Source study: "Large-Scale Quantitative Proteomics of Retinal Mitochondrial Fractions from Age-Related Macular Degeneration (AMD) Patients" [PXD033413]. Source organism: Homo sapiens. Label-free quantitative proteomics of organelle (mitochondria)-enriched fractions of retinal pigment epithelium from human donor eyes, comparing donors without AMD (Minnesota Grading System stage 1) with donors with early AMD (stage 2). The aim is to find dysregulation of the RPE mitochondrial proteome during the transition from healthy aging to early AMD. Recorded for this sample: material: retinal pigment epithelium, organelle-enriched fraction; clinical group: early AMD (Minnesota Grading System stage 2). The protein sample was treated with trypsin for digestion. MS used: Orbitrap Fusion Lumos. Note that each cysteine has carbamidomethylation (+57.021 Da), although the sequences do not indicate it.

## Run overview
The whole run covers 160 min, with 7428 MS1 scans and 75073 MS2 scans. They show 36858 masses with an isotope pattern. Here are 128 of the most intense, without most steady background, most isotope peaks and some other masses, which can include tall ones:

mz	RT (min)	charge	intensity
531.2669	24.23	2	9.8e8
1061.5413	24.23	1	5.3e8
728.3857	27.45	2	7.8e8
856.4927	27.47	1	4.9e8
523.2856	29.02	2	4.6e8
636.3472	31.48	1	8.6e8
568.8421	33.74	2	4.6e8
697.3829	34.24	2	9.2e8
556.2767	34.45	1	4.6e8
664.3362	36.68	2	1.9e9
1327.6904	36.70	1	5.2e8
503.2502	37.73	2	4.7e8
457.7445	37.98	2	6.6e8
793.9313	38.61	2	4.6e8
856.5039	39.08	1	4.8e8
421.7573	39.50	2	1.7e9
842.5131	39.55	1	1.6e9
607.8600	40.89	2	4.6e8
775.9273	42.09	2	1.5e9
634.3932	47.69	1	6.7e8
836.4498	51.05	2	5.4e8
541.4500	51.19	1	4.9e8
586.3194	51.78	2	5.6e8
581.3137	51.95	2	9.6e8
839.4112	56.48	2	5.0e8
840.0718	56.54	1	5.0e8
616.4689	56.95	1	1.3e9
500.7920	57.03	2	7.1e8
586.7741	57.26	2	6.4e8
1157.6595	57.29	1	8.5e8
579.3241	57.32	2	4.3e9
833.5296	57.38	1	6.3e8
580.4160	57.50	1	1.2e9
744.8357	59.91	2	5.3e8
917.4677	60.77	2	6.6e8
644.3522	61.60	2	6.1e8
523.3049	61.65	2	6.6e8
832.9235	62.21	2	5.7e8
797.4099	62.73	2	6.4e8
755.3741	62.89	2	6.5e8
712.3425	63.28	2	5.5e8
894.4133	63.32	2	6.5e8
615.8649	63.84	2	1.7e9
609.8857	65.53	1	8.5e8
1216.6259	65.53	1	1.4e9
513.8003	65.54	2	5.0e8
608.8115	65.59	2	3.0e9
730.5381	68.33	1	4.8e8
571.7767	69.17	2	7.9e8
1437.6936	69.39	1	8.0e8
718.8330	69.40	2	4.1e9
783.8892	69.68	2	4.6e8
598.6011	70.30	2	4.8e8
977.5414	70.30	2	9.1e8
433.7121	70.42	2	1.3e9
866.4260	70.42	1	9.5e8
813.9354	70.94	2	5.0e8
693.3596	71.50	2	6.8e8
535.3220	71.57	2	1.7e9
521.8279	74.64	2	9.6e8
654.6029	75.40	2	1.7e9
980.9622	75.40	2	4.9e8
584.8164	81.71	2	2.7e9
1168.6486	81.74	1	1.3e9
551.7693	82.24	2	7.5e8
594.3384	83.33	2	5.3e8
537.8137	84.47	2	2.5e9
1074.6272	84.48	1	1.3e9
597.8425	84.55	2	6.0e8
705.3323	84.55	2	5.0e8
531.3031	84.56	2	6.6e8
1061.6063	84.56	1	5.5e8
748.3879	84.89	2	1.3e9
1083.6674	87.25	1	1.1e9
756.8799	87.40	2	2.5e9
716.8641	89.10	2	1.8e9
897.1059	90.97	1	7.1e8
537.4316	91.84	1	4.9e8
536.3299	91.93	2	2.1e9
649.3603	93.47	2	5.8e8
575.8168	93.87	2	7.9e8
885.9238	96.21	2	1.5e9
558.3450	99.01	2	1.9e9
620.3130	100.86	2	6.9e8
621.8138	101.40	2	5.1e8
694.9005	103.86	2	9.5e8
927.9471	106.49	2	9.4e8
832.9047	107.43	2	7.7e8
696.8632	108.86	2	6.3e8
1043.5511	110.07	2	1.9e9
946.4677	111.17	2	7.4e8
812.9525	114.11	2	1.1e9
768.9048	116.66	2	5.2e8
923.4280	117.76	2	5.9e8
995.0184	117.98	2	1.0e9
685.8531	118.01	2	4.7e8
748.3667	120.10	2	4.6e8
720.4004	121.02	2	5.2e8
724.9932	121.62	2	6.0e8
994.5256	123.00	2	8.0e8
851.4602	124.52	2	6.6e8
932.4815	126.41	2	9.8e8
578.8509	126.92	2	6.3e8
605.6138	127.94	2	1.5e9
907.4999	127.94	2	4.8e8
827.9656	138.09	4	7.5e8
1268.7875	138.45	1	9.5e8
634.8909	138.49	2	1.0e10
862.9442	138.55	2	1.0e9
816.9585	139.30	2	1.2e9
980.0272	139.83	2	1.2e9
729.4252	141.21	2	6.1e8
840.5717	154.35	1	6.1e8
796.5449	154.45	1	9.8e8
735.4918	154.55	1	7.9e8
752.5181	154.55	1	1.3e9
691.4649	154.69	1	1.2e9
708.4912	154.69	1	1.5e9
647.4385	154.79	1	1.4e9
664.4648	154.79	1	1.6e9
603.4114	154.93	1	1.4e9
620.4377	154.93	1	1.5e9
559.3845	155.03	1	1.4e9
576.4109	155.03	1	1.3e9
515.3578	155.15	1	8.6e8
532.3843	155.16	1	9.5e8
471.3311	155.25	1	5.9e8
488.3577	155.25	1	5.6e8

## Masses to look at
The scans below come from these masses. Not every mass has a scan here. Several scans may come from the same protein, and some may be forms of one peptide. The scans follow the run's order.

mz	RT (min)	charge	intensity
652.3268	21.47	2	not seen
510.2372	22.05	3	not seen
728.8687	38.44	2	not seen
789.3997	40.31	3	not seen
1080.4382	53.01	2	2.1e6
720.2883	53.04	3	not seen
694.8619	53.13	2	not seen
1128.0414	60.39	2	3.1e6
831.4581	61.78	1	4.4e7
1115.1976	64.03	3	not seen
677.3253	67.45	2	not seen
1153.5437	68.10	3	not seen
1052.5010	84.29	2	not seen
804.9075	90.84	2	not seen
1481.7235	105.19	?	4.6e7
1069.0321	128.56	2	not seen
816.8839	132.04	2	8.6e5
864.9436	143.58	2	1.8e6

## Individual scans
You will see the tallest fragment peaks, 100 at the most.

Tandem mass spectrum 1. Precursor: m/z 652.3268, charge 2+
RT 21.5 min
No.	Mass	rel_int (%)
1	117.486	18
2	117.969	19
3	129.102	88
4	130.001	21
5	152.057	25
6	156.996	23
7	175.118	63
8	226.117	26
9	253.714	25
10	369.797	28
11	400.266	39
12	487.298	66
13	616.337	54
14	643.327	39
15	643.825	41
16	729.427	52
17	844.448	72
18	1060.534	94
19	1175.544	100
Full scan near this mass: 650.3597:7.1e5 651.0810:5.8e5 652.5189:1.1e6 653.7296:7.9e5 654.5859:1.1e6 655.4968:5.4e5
Peak annotations:
- y1, 175.118
- b2-H2O, 226.117
- y3, 400.266
- y4, 487.298
- y5, 616.337
- precursor-H2O 2+, 643.327
- precursor-H2O 2+ isotope, 643.825
- y6, 729.427
- y7, 844.448
- y9, 1060.534
- y10, 1175.544
Candidates, best first:
  KDTDDIESPKR | 99%

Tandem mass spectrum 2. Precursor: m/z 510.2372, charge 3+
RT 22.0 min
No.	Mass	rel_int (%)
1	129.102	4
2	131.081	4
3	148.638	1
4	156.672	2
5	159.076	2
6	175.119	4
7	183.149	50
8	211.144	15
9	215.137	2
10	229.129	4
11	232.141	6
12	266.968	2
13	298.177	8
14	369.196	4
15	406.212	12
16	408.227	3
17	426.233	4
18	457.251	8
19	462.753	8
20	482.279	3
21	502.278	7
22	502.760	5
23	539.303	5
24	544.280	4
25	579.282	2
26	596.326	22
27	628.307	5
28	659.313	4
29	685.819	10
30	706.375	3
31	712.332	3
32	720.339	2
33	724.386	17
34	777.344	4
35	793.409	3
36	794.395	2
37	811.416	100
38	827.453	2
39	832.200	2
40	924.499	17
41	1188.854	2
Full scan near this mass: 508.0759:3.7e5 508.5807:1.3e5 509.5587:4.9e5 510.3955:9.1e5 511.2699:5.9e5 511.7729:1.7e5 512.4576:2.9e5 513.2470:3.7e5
Peak annotations:
- a2, 131.081
- b2, 159.076
- y1, 175.119
- y4 2+, 229.129
- y2, 232.141
- y4, 457.251
- y5, 544.280
- y11 2+, 628.307
- y6, 659.313
- y12 2+, 685.819
Candidates, best first:
  GTDVREPDDSPQGR | 90%

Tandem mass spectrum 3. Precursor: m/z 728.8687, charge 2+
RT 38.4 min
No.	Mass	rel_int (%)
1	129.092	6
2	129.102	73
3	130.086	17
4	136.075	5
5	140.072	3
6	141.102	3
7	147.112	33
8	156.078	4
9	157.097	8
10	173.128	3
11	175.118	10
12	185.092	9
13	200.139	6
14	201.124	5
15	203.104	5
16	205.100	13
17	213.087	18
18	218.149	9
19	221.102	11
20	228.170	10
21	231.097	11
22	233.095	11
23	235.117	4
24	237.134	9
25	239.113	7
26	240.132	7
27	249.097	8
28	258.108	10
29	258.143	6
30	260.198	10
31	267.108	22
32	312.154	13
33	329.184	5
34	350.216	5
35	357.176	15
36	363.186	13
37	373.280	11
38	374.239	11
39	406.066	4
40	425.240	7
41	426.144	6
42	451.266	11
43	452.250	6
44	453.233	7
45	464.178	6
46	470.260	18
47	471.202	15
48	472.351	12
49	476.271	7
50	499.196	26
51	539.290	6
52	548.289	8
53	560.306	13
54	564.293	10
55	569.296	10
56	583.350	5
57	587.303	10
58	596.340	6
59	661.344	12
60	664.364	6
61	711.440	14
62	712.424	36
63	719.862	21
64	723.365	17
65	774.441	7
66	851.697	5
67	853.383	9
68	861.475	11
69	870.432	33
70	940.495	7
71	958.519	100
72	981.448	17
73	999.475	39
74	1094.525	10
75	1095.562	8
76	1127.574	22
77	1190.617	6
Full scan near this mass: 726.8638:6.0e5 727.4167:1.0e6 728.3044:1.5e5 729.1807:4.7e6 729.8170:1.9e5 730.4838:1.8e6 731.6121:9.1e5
Peak annotations:
- y1-H2O, 129.102
- y1-NH3, 130.086
- imm(Y), 136.075
- y1, 147.112
- a2, 203.104
- b2-H2O, 213.087
- b2, 231.097
- y2, 260.198
- b3-H2O, 312.154
- ENI internal, 357.176
- y3, 374.239
- YGEN internal, 464.178
- y5, 560.306
- y9 2+, 564.293
- b5-H2O, 569.296
- b5, 587.303
- precursor-H2O 2+, 719.862
- y6, 723.365
- y7, 870.432
- y8, 999.475
- y9, 1127.574
Candidates, best first:
  ETVKEFYGENIK | 99%

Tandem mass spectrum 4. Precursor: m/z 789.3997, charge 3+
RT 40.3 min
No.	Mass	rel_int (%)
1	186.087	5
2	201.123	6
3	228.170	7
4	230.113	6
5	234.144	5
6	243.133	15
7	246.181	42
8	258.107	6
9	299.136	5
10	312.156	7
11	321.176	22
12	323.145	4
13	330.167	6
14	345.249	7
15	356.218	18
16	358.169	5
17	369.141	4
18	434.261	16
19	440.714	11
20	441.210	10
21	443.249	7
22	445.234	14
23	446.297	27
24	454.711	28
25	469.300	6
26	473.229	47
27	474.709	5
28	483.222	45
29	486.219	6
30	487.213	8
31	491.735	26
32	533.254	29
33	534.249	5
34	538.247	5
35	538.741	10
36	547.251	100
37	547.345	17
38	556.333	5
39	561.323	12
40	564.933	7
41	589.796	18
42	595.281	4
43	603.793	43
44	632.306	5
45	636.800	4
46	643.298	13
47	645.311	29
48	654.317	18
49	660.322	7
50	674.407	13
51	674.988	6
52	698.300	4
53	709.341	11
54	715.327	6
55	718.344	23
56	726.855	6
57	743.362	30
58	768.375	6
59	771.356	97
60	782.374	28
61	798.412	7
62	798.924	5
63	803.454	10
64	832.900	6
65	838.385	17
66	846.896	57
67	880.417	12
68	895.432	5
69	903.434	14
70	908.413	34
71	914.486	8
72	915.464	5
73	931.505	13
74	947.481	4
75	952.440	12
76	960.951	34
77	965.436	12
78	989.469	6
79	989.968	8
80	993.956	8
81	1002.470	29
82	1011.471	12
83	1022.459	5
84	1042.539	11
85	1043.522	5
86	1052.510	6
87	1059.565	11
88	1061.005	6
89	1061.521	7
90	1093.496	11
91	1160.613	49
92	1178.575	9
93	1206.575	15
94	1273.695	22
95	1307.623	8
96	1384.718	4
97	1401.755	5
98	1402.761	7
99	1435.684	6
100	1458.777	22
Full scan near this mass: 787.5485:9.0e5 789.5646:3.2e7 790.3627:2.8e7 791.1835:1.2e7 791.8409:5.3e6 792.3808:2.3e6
Peak annotations:
- GQ internal, 186.087
- TV internal, 201.123
- y2-H2O, 228.170
- TQ internal, 230.113
- EL internal, 243.133
- y2, 246.181
- QE internal, 258.107
- P(ox)GQ internal, 299.136
- LDT-H2O internal, 312.156
- GQH internal, 323.145
- LDT internal, 330.167
- y3, 345.249
- TQQ internal, 358.169
- a5, 445.234
- y4, 446.297
- b9 2+, 454.711
- b5, 473.229
- b10-NH3 2+, 474.709
- b10 2+, 483.222
- QELD internal, 486.219
- TQQE internal, 487.213
- b11-H2O 2+, 538.247
- b11-NH3 2+, 538.741
- b11 2+, 547.251
- y5, 561.323
- b12-NH3 2+, 595.281
- b12 2+, 603.793
- b7, 643.298
- b13-H2O 2+, 645.311
- b13 2+, 654.317
- y6, 674.407
- b14-H2O 2+, 709.341
- b14 2+, 718.344
- a8, 743.362
- b8, 771.356
- b15 2+, 782.374
- y7, 803.454
- b16-NH3 2+, 838.385
- b16 2+, 846.896
- a9, 880.417
- b17 2+, 903.434
- b9, 908.413
- y8-NH3, 914.486
- y8, 931.505
- y17 2+, 947.481
- b18-NH3 2+, 952.440
- b18 2+, 960.951
- b10, 965.436
- b19-H2O 2+, 1002.470
- b19 2+, 1011.471
- y9-NH3, 1042.539
- y9, 1059.565
- b20 2+, 1061.005
- b11, 1093.496
- y10, 1160.613
- a12, 1178.575
- b12, 1206.575
- y11, 1273.695
- b13, 1307.623
- y12-NH3, 1384.718
- y12, 1401.755
- y12 isotope, 1402.761
- b14, 1435.684
- y13, 1458.777
Candidates, best first:
  RGAGMP(ox)GQHGQITQQELDTVVK | 80%
  RGAGM(ox)PGQHGQITQQELDTVVK | 20%

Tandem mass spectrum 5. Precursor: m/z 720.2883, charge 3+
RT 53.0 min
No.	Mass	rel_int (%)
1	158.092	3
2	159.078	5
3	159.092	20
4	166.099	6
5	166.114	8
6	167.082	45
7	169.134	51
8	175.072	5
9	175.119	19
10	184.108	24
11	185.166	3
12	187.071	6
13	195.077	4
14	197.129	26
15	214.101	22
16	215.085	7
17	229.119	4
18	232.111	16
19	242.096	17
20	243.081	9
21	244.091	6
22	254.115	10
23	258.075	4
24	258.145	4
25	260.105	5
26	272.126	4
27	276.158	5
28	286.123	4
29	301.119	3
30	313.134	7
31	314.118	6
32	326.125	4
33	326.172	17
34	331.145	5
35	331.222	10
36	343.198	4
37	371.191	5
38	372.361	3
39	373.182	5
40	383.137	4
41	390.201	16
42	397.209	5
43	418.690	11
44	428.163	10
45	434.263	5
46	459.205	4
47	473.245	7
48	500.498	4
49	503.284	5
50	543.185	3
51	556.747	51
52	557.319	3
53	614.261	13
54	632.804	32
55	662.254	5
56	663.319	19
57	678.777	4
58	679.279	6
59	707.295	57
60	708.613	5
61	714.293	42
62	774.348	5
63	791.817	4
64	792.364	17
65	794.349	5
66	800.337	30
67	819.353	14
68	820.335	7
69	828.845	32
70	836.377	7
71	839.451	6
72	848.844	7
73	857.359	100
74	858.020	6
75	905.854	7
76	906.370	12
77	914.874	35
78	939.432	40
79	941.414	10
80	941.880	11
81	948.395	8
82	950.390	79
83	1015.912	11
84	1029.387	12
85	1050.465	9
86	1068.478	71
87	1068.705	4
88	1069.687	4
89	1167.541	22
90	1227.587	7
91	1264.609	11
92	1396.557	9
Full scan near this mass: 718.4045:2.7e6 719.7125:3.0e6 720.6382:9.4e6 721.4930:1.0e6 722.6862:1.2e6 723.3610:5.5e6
Peak annotations:
- y1-NH3, 158.092
- AD-CO internal, 159.078
- imm(W), 159.092
- y2 2+, 166.114
- y1, 175.119
- AD internal, 187.071
- a2, 232.111
- b2-H2O, 242.096
- b2-NH3, 243.081
- b2, 260.105
- ADGG internal, 301.119
- b3-H2O, 313.134
- b3-NH3, 314.118
- b3, 331.145
- y2, 331.222
- y6 2+, 418.690
- b4-H2O, 428.163
- b6-NH3, 543.185
- y8 2+, 556.747
- y9 2+, 614.261
- y10 2+, 678.777
- y10 2+ isotope, 679.279
- y11 2+, 707.295
- precursor-H2O 3+, 714.293
- y12-NH3 2+, 791.817
- y12 2+, 800.337
- y6-NH3, 819.353
- y13-NH3 2+, 820.335
- y13 2+, 828.845
- y6, 836.377
- y14-NH3 2+, 848.844
- y14 2+, 857.359
- y15-H2O 2+, 905.854
- y15-NH3 2+, 906.370
- y15 2+, 914.874
- y16-NH3 2+, 941.880
- y7-NH3, 948.395
- y16 2+, 950.390
- y17 2+, 1015.912
- b10-H2O, 1029.387
- y11-NH3, 1396.557
Candidates, best first:
  QMADGGWGEDFESCEERR | 99%
Probably co-isolated: SSPVEFECINEK, 2+, precursor 719.83. Ions: b2 175.072, b3 272.126, y2 276.158, y3 390.201, y4 503.284, y5 663.319, y6 792.364, y7 939.432, y8 1068.478, y9 1167.541

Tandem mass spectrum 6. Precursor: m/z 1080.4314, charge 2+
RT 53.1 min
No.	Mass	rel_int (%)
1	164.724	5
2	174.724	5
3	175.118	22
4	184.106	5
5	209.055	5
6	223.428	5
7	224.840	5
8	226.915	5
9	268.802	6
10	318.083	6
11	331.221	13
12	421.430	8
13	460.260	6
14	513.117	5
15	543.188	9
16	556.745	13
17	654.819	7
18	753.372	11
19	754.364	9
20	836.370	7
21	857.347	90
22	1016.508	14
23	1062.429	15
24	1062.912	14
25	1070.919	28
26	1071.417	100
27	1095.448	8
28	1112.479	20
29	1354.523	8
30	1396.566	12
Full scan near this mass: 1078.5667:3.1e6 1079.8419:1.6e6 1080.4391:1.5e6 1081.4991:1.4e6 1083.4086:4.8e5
Peak annotations:
- y1, 175.118
- y2, 331.221
- y3, 460.260
- b6-NH3, 543.188
- y6, 836.370
- y14 2+, 857.347
- precursor-H2O 2+, 1070.919
- precursor-NH3 2+, 1071.417
- y8-NH3, 1095.448
- y8, 1112.479
Candidates, best first:
  QMADGGWGEDFESCEERR picked at isotope +1 | 90%

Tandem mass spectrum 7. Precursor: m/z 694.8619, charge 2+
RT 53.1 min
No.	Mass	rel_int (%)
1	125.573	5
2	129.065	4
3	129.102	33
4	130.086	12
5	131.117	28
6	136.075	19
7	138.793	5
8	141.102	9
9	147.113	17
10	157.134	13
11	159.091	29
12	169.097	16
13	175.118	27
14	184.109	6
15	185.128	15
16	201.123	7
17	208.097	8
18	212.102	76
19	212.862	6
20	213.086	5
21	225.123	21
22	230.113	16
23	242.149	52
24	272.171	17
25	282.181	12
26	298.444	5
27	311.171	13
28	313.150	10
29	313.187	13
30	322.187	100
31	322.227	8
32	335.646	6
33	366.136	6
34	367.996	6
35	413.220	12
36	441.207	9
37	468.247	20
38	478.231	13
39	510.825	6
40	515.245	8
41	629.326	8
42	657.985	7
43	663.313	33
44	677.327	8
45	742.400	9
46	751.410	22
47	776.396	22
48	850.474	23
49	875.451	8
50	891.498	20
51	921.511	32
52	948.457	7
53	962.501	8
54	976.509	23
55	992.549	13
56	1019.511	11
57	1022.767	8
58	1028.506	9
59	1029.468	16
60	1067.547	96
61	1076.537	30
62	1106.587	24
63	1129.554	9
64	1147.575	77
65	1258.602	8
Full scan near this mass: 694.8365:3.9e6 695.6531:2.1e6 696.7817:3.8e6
Peak annotations:
- y1-H2O, 129.102
- y1-NH3, 130.086
- y1, 147.113
- b2-NH3, 225.123
- b2, 242.149
- b3, 313.187
- y4, 478.231
- y6, 663.313
- y7, 776.396
- y9, 962.501
- y10, 1019.511
- y11, 1076.537
- y12-H2O, 1129.554
- y12, 1147.575
- y13-NH3, 1258.602
Candidates, best first:
  LQAGGSVLGQAMEK | 99%

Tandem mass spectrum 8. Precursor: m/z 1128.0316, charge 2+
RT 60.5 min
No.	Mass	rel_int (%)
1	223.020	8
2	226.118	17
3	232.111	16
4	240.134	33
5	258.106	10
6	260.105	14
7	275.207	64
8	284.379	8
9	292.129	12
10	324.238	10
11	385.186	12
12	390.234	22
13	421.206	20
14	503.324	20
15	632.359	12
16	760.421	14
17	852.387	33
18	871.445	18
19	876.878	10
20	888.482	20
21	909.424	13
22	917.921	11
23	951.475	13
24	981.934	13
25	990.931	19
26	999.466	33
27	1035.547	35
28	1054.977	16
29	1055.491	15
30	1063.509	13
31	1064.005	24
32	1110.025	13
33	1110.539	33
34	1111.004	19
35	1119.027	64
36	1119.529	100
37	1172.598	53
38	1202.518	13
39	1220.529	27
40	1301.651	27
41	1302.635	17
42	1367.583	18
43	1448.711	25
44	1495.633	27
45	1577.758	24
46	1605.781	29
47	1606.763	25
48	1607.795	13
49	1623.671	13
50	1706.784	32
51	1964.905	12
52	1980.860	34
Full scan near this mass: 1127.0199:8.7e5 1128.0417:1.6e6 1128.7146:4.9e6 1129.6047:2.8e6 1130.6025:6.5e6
Peak annotations:
- b2-H2O, 240.134
- QE internal, 258.106
- y2, 275.207
- YQ internal, 292.129
- y3, 390.234
- b3, 421.206
- y4, 503.324
- y5, 632.359
- y6, 760.421
- y7-NH3, 871.445
- b13 2+, 876.878
- y7, 888.482
- y14-NH3 2+, 909.424
- y14 2+, 917.921
- b15-H2O 2+, 981.934
- b15 2+, 990.931
- y15 2+, 999.466
- y8, 1035.547
- b16 2+, 1054.977
- y16 2+, 1063.509
- y16 2+ isotope, 1064.005
- precursor-H2O 2+, 1119.027
- precursor-NH3 2+, 1119.529
- y9, 1172.598
- b9-H2O, 1202.518
- b9, 1220.529
- y10, 1301.651
- b10, 1367.583
- y11, 1448.711
- b11, 1495.633
- y12, 1577.758
- y13, 1706.784
- b15, 1980.860
Candidates, best first:
  EKYQEEFEHFQQELDKK | 99%

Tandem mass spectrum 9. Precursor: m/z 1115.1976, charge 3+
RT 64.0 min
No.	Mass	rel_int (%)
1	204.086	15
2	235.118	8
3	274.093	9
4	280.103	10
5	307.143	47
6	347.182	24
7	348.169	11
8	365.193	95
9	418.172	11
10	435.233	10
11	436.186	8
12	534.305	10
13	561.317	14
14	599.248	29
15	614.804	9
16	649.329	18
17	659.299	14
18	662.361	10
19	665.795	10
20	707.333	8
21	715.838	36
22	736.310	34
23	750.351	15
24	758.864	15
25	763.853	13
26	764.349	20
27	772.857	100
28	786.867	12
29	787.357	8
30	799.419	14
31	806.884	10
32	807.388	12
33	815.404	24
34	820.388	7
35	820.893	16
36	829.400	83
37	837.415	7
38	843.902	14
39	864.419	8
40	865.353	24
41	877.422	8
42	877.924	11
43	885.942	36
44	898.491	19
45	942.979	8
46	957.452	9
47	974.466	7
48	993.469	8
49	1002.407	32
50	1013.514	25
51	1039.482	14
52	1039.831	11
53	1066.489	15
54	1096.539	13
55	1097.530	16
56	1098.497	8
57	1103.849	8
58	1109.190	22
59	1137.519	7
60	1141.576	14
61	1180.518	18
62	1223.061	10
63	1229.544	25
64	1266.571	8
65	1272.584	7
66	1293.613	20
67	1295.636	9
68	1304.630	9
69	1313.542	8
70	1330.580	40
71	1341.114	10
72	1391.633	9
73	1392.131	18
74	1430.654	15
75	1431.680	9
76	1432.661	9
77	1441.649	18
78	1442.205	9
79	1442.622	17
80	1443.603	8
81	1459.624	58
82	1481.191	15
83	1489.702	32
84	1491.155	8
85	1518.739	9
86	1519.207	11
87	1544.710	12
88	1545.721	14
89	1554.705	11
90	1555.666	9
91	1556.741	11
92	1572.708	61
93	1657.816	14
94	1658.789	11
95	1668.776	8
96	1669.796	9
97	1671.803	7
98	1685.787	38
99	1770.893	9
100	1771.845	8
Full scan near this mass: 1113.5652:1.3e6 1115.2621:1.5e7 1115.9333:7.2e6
Peak annotations:
- HP internal, 235.118
- y2, 307.143
- b3-H2O, 347.182
- b3-NH3, 348.169
- b3, 365.193
- y3-H2O, 418.172
- HPVT internal, 435.233
- y3, 436.186
- PVTHV internal, 534.305
- b5, 561.317
- y4, 599.248
- b11 2+, 614.804
- PVTHVD internal, 649.329
- b6, 662.361
- y10 2+, 665.795
- b13 2+, 715.838
- y5, 736.310
- b14-H2O 2+, 763.853
- b14-NH3 2+, 764.349
- b14 2+, 772.857
- y12 2+, 786.867
- b7, 799.419
- b15-H2O 2+, 820.388
- b15-NH3 2+, 820.893
- b15 2+, 829.400
- y6, 865.353
- b16-NH3 2+, 877.422
- b16-NH3 2+ isotope, 877.924
- b16 2+, 885.942
- b8, 898.491
- y25 3+, 993.469
- y7, 1002.407
- b9, 1013.514
- precursor-NH3 3+, 1109.190
- b10, 1141.576
- y20 2+, 1223.061
- y9, 1229.544
- y21 2+, 1272.584
- b23-NH3 2+, 1295.636
- y10, 1330.580
- y22 2+, 1341.114
- y23 2+, 1391.633
- y23 2+ isotope, 1392.131
- b13, 1430.654
- y24-NH3 2+, 1432.661
- y11, 1459.624
- y25-NH3 2+, 1481.191
- y25 2+, 1489.702
- b26 2+, 1518.739
- b14, 1544.710
- b14 isotope, 1545.721
- y12-H2O, 1554.705
- y12-NH3, 1555.666
- y12, 1572.708
- y13-NH3, 1668.776
- precursor 2+, 1671.803
- y13, 1685.787
- b16, 1770.893
Candidates, best first:
  LNHPVTHVDQSSDNIIIETLNHEHYECK picked at isotope +1 | 90%

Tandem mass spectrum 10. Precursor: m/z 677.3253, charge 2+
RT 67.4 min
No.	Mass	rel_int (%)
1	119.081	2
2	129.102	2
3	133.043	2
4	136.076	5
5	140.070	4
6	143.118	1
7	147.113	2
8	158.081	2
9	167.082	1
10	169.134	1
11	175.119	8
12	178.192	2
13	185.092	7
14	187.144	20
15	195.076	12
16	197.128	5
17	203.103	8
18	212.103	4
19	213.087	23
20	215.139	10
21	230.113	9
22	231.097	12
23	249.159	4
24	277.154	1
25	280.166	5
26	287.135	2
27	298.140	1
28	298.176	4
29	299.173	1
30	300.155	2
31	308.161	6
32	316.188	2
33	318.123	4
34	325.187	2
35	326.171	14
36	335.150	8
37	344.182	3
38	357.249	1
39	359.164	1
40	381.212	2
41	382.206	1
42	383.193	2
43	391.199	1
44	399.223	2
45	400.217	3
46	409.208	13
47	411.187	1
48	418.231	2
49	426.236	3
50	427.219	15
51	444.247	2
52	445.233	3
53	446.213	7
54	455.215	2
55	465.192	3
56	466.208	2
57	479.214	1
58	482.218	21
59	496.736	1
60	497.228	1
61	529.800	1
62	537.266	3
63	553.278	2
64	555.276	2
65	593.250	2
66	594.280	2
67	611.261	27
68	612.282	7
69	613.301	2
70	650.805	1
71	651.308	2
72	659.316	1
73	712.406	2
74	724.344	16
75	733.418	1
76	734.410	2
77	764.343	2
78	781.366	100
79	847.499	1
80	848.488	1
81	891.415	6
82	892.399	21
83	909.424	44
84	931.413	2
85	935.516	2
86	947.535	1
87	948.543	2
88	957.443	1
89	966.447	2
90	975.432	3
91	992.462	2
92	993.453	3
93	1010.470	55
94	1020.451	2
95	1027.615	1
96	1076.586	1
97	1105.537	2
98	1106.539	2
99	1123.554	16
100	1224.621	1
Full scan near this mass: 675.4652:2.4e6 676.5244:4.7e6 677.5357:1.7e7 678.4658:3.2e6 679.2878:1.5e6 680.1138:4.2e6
Peak annotations:
- imm(C(cam)), 133.043
- y1, 175.119
- TL-CO internal, 187.144
- TL-H2O internal, 197.128
- a2, 203.103
- TQ-H2O internal, 212.103
- b2-H2O, 213.087
- TL internal, 215.139
- TQ internal, 230.113
- b2, 231.097
- TQG internal, 287.135
- QGL internal, 299.173
- GLE internal, 300.155
- a3, 316.188
- y2-NH3, 318.123
- b3-H2O, 326.171
- y2, 335.150
- b3, 344.182
- LTQG internal, 400.217
- b4-H2O, 427.219
- TLTQ internal, 444.247
- b4, 445.233
- y7-H2O 2+, 446.213
- y7 2+, 455.215
- y3-NH3, 465.192
- y3, 482.218
- y8-H2O 2+, 496.736
- y8-NH3 2+, 497.228
- y9-H2O 2+, 553.278
- b5-H2O, 555.276
- y4-H2O, 593.250
- y4, 611.261
- y5, 724.344
- y6-NH3, 764.343
- y6, 781.366
- y7-H2O, 891.415
- y7-NH3, 892.399
- y7, 909.424
- y8-H2O, 992.462
- y8-NH3, 993.453
- y8, 1010.470
- y9-H2O, 1105.537
- y9-NH3, 1106.539
- y9, 1123.554
Candidates, best first:
  ETLTQGLEFCR | 99%

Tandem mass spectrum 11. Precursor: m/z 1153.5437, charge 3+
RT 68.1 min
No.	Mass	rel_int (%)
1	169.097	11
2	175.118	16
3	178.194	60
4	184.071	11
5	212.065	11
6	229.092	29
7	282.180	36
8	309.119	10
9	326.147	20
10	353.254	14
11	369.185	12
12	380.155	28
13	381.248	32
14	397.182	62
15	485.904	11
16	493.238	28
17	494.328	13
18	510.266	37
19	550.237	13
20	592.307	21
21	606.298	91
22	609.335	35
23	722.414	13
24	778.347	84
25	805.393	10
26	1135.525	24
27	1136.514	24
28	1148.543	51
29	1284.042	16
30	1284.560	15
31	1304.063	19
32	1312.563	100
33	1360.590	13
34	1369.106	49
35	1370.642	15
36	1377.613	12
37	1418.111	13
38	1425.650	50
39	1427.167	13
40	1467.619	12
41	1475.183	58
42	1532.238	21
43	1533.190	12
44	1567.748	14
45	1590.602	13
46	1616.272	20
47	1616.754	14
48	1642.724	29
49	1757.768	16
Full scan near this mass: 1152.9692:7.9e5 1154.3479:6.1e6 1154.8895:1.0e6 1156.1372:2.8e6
Peak annotations:
- PA internal, 169.097
- y1, 175.118
- b2-NH3, 212.065
- b2, 229.092
- PAI internal, 282.180
- b3-NH3, 309.119
- b3, 326.147
- a4, 369.185
- b4-NH3, 380.155
- PAIV internal, 381.248
- b4, 397.182
- b5-NH3, 493.238
- b5, 510.266
- y4, 550.237
- b6-NH3, 592.307
- b6, 609.335
- b7, 722.414
- y7, 805.393
- y11, 1148.543
- y23 2+, 1284.042
- y24-NH3 2+, 1304.063
- y24 2+, 1312.563
- y13-NH3, 1360.590
- y25 2+, 1369.106
- y13, 1377.613
- y26 2+, 1425.650
- y27 2+, 1475.183
- y15, 1642.724
- y16, 1757.768
Candidates, best first:
  NNPAIVIIGN(-nh3)NGQIHYDHQNDGASQALASCQR | 15%
  NNPAIVIIGNN(-nh3)GQIHYDHQNDGASQALASCQR | 15%
  NNPAIVIIGNNGQ(-nh3)IHYDHQNDGASQALASCQR | 10%

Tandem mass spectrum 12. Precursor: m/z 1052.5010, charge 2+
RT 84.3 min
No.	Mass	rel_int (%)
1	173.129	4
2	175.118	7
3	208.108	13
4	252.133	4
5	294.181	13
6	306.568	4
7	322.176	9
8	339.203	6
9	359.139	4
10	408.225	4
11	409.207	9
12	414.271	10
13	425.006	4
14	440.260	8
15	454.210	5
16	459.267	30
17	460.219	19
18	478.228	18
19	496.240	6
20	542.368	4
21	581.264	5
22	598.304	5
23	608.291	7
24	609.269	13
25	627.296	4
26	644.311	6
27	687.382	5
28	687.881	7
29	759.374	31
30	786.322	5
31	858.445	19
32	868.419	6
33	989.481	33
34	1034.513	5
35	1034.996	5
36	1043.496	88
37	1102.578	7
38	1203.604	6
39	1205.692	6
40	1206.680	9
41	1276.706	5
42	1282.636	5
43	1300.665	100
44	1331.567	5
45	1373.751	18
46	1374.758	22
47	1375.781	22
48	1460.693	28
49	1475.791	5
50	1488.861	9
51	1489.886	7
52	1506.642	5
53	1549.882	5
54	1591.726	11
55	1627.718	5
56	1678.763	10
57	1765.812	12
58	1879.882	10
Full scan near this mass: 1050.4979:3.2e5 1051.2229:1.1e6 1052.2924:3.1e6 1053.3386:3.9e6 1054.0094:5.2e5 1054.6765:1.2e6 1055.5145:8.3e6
Peak annotations:
- y1, 175.118
- b2-H2O, 208.108
- b3-NH3, 322.176
- b3, 339.203
- CPT internal, 359.139
- b4-H2O, 408.225
- b4-NH3, 409.207
- y4, 459.267
- b5-NH3, 496.240
- b6, 644.311
- y7, 759.374
- b7-H2O, 786.322
- y8, 858.445
- y9, 989.481
- precursor-H2O 2+, 1043.496
- y10, 1102.578
- y11, 1203.604
- y12-H2O, 1282.636
- y12, 1300.665
- y13, 1460.693
- y14, 1591.726
- b15-H2O, 1627.718
- y15, 1678.763
- y16, 1765.812
Candidates, best first:
  QPLSSMCPTIMVGQDGQVR | 99%

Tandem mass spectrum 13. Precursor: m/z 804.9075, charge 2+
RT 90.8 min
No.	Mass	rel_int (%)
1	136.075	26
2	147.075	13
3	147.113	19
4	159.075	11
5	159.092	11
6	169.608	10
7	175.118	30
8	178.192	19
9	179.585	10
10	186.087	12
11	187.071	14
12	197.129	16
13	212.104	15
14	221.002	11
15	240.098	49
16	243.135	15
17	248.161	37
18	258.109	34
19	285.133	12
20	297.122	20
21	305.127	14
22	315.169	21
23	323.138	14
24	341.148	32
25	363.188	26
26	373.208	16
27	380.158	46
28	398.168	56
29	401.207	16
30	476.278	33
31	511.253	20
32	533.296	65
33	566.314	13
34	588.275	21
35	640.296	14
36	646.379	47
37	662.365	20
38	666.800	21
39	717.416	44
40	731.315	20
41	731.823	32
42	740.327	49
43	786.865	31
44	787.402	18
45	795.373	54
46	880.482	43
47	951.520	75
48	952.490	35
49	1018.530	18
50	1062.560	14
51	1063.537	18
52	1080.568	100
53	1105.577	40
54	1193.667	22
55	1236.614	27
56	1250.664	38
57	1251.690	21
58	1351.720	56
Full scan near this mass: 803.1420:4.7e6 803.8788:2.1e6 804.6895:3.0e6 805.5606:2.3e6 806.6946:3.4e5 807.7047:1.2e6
Peak annotations:
- imm(Y), 136.075
- y1, 147.113
- TG internal, 159.075
- b2-H2O, 240.098
- LE internal, 243.135
- y2, 248.161
- b2, 258.109
- b3-H2O, 341.148
- y3, 363.188
- b4-H2O, 398.168
- TGLE internal, 401.207
- y4, 476.278
- b5-H2O, 511.253
- y5, 533.296
- b6-H2O, 640.296
- y6, 646.379
- y7, 717.416
- y8, 880.482
- y9, 951.520
- y10-H2O, 1062.560
- y10-NH3, 1063.537
- y10, 1080.568
- y12, 1250.664
- y13, 1351.720
Candidates, best first:
  EQTGLEAYALGLDTK | 99%

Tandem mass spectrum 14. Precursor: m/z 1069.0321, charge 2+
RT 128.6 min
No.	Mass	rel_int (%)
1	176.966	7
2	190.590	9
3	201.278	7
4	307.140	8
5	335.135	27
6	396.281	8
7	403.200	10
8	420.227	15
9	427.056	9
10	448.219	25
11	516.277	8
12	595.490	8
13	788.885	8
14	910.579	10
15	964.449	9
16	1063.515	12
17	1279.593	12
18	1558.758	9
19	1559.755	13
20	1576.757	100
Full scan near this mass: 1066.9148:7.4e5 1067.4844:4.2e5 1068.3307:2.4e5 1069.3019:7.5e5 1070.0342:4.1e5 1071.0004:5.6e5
Peak annotations:
- a3, 307.140
- b3, 335.135
- b4, 448.219
- y14 2+, 788.885
- y8, 964.449
- y9, 1063.515
- y11, 1279.593
- y14-H2O, 1558.758
- y14-H2O isotope, 1559.755
- y14, 1576.757
Candidates, best first:
  GYNLLPSITDVTMENNLSR | 90%

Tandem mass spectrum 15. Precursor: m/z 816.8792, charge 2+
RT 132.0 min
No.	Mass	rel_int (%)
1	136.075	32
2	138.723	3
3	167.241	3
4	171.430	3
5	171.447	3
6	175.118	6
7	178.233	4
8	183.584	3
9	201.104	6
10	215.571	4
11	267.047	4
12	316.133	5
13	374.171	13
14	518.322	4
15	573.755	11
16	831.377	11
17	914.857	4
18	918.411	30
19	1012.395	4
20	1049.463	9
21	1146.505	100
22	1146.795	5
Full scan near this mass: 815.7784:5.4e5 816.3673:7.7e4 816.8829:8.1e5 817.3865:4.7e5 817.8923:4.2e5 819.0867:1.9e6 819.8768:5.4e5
Peak annotations:
- imm(Y), 136.075
- y1, 175.118
- PMS internal, 316.133
- b3, 374.171
- y9 2+, 573.755
- y6, 831.377
- y7, 918.411
- y9, 1146.505
Candidates, best first:
  (pyro)-QVYLPMSYCYAVR | 99%

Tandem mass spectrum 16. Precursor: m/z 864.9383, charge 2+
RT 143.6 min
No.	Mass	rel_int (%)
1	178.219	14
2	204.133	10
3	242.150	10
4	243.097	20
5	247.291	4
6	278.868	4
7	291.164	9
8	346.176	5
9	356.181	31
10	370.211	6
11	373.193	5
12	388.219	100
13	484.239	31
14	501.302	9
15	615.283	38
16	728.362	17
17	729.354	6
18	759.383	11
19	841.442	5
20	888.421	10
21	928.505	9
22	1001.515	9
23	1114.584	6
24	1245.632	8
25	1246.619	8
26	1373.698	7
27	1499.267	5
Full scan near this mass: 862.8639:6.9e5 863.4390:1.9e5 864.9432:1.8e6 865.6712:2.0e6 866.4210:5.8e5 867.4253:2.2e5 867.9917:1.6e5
Peak annotations:
- y2, 204.133
- LQ internal, 242.150
- b2, 243.097
- y3, 291.164
- b3, 356.181
- y4-H2O, 370.211
- y4, 388.219
- b4, 484.239
- y5, 501.302
- b5, 615.283
- b6, 728.362
- y7, 759.383
- b7, 841.442
- y8, 888.421
- y9, 1001.515
- y10, 1114.584
- y11, 1245.632
- y12, 1373.698
Candidates, best first:
  (ac)-AELQMLLEEEIPSGK | 99%

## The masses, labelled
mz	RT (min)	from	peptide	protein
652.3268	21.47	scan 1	KDTDDIESPKR	LIMCH1
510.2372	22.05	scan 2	GTDVREPDDSPQGR	MRC2
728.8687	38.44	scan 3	ETVKEFYGENIK	ALDH3A2
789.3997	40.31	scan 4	RGAGMP(ox)GQHGQITQQELDTVVK (site uncertain)	LMAN1
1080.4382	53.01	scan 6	QMADGGWGEDFESCEERR picked at isotope +1	LSS
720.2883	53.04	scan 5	QMADGGWGEDFESCEERR	LSS
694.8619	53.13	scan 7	LQAGGSVLGQAMEK	CYP51A1
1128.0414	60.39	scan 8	EKYQEEFEHFQQELDKK	LMAN1
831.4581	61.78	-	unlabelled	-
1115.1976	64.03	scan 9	LNHPVTHVDQSSDNIIIETLNHEHYECK picked at isotope +1	MAOA
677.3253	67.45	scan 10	ETLTQGLEFCR	LSS
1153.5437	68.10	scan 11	NNPAIVIIGN(-nh3)NGQIHYDHQNDGASQALASCQR (only a guess)	LMAN1, if the peptide is right
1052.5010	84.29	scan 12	QPLSSMCPTIMVGQDGQVR	GGT1 (or a close relative)
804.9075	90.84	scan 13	EQTGLEAYALGLDTK	LSS
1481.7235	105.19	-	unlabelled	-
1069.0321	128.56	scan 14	GYNLLPSITDVTMENNLSR	HTT
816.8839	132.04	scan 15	(pyro)-QVYLPMSYCYAVR	LSS
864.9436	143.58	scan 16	(ac)-AELQMLLEEEIPSGK	ABI1

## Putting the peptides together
- Scans 4 and 8: 2 peptides of Protein ERGIC-53 (LMAN1, P49257). These scans cover residues 287-303 and 373-394 of its 510 residues. Scan 11 may belong here too.
- Scans 5, 6, 10, 13 and 15: 4 peptides of Lanosterol synthase (LSS, P48449). These scans cover residues 47-61, 235-247, 558-568 and 623-640 of its 732 residues.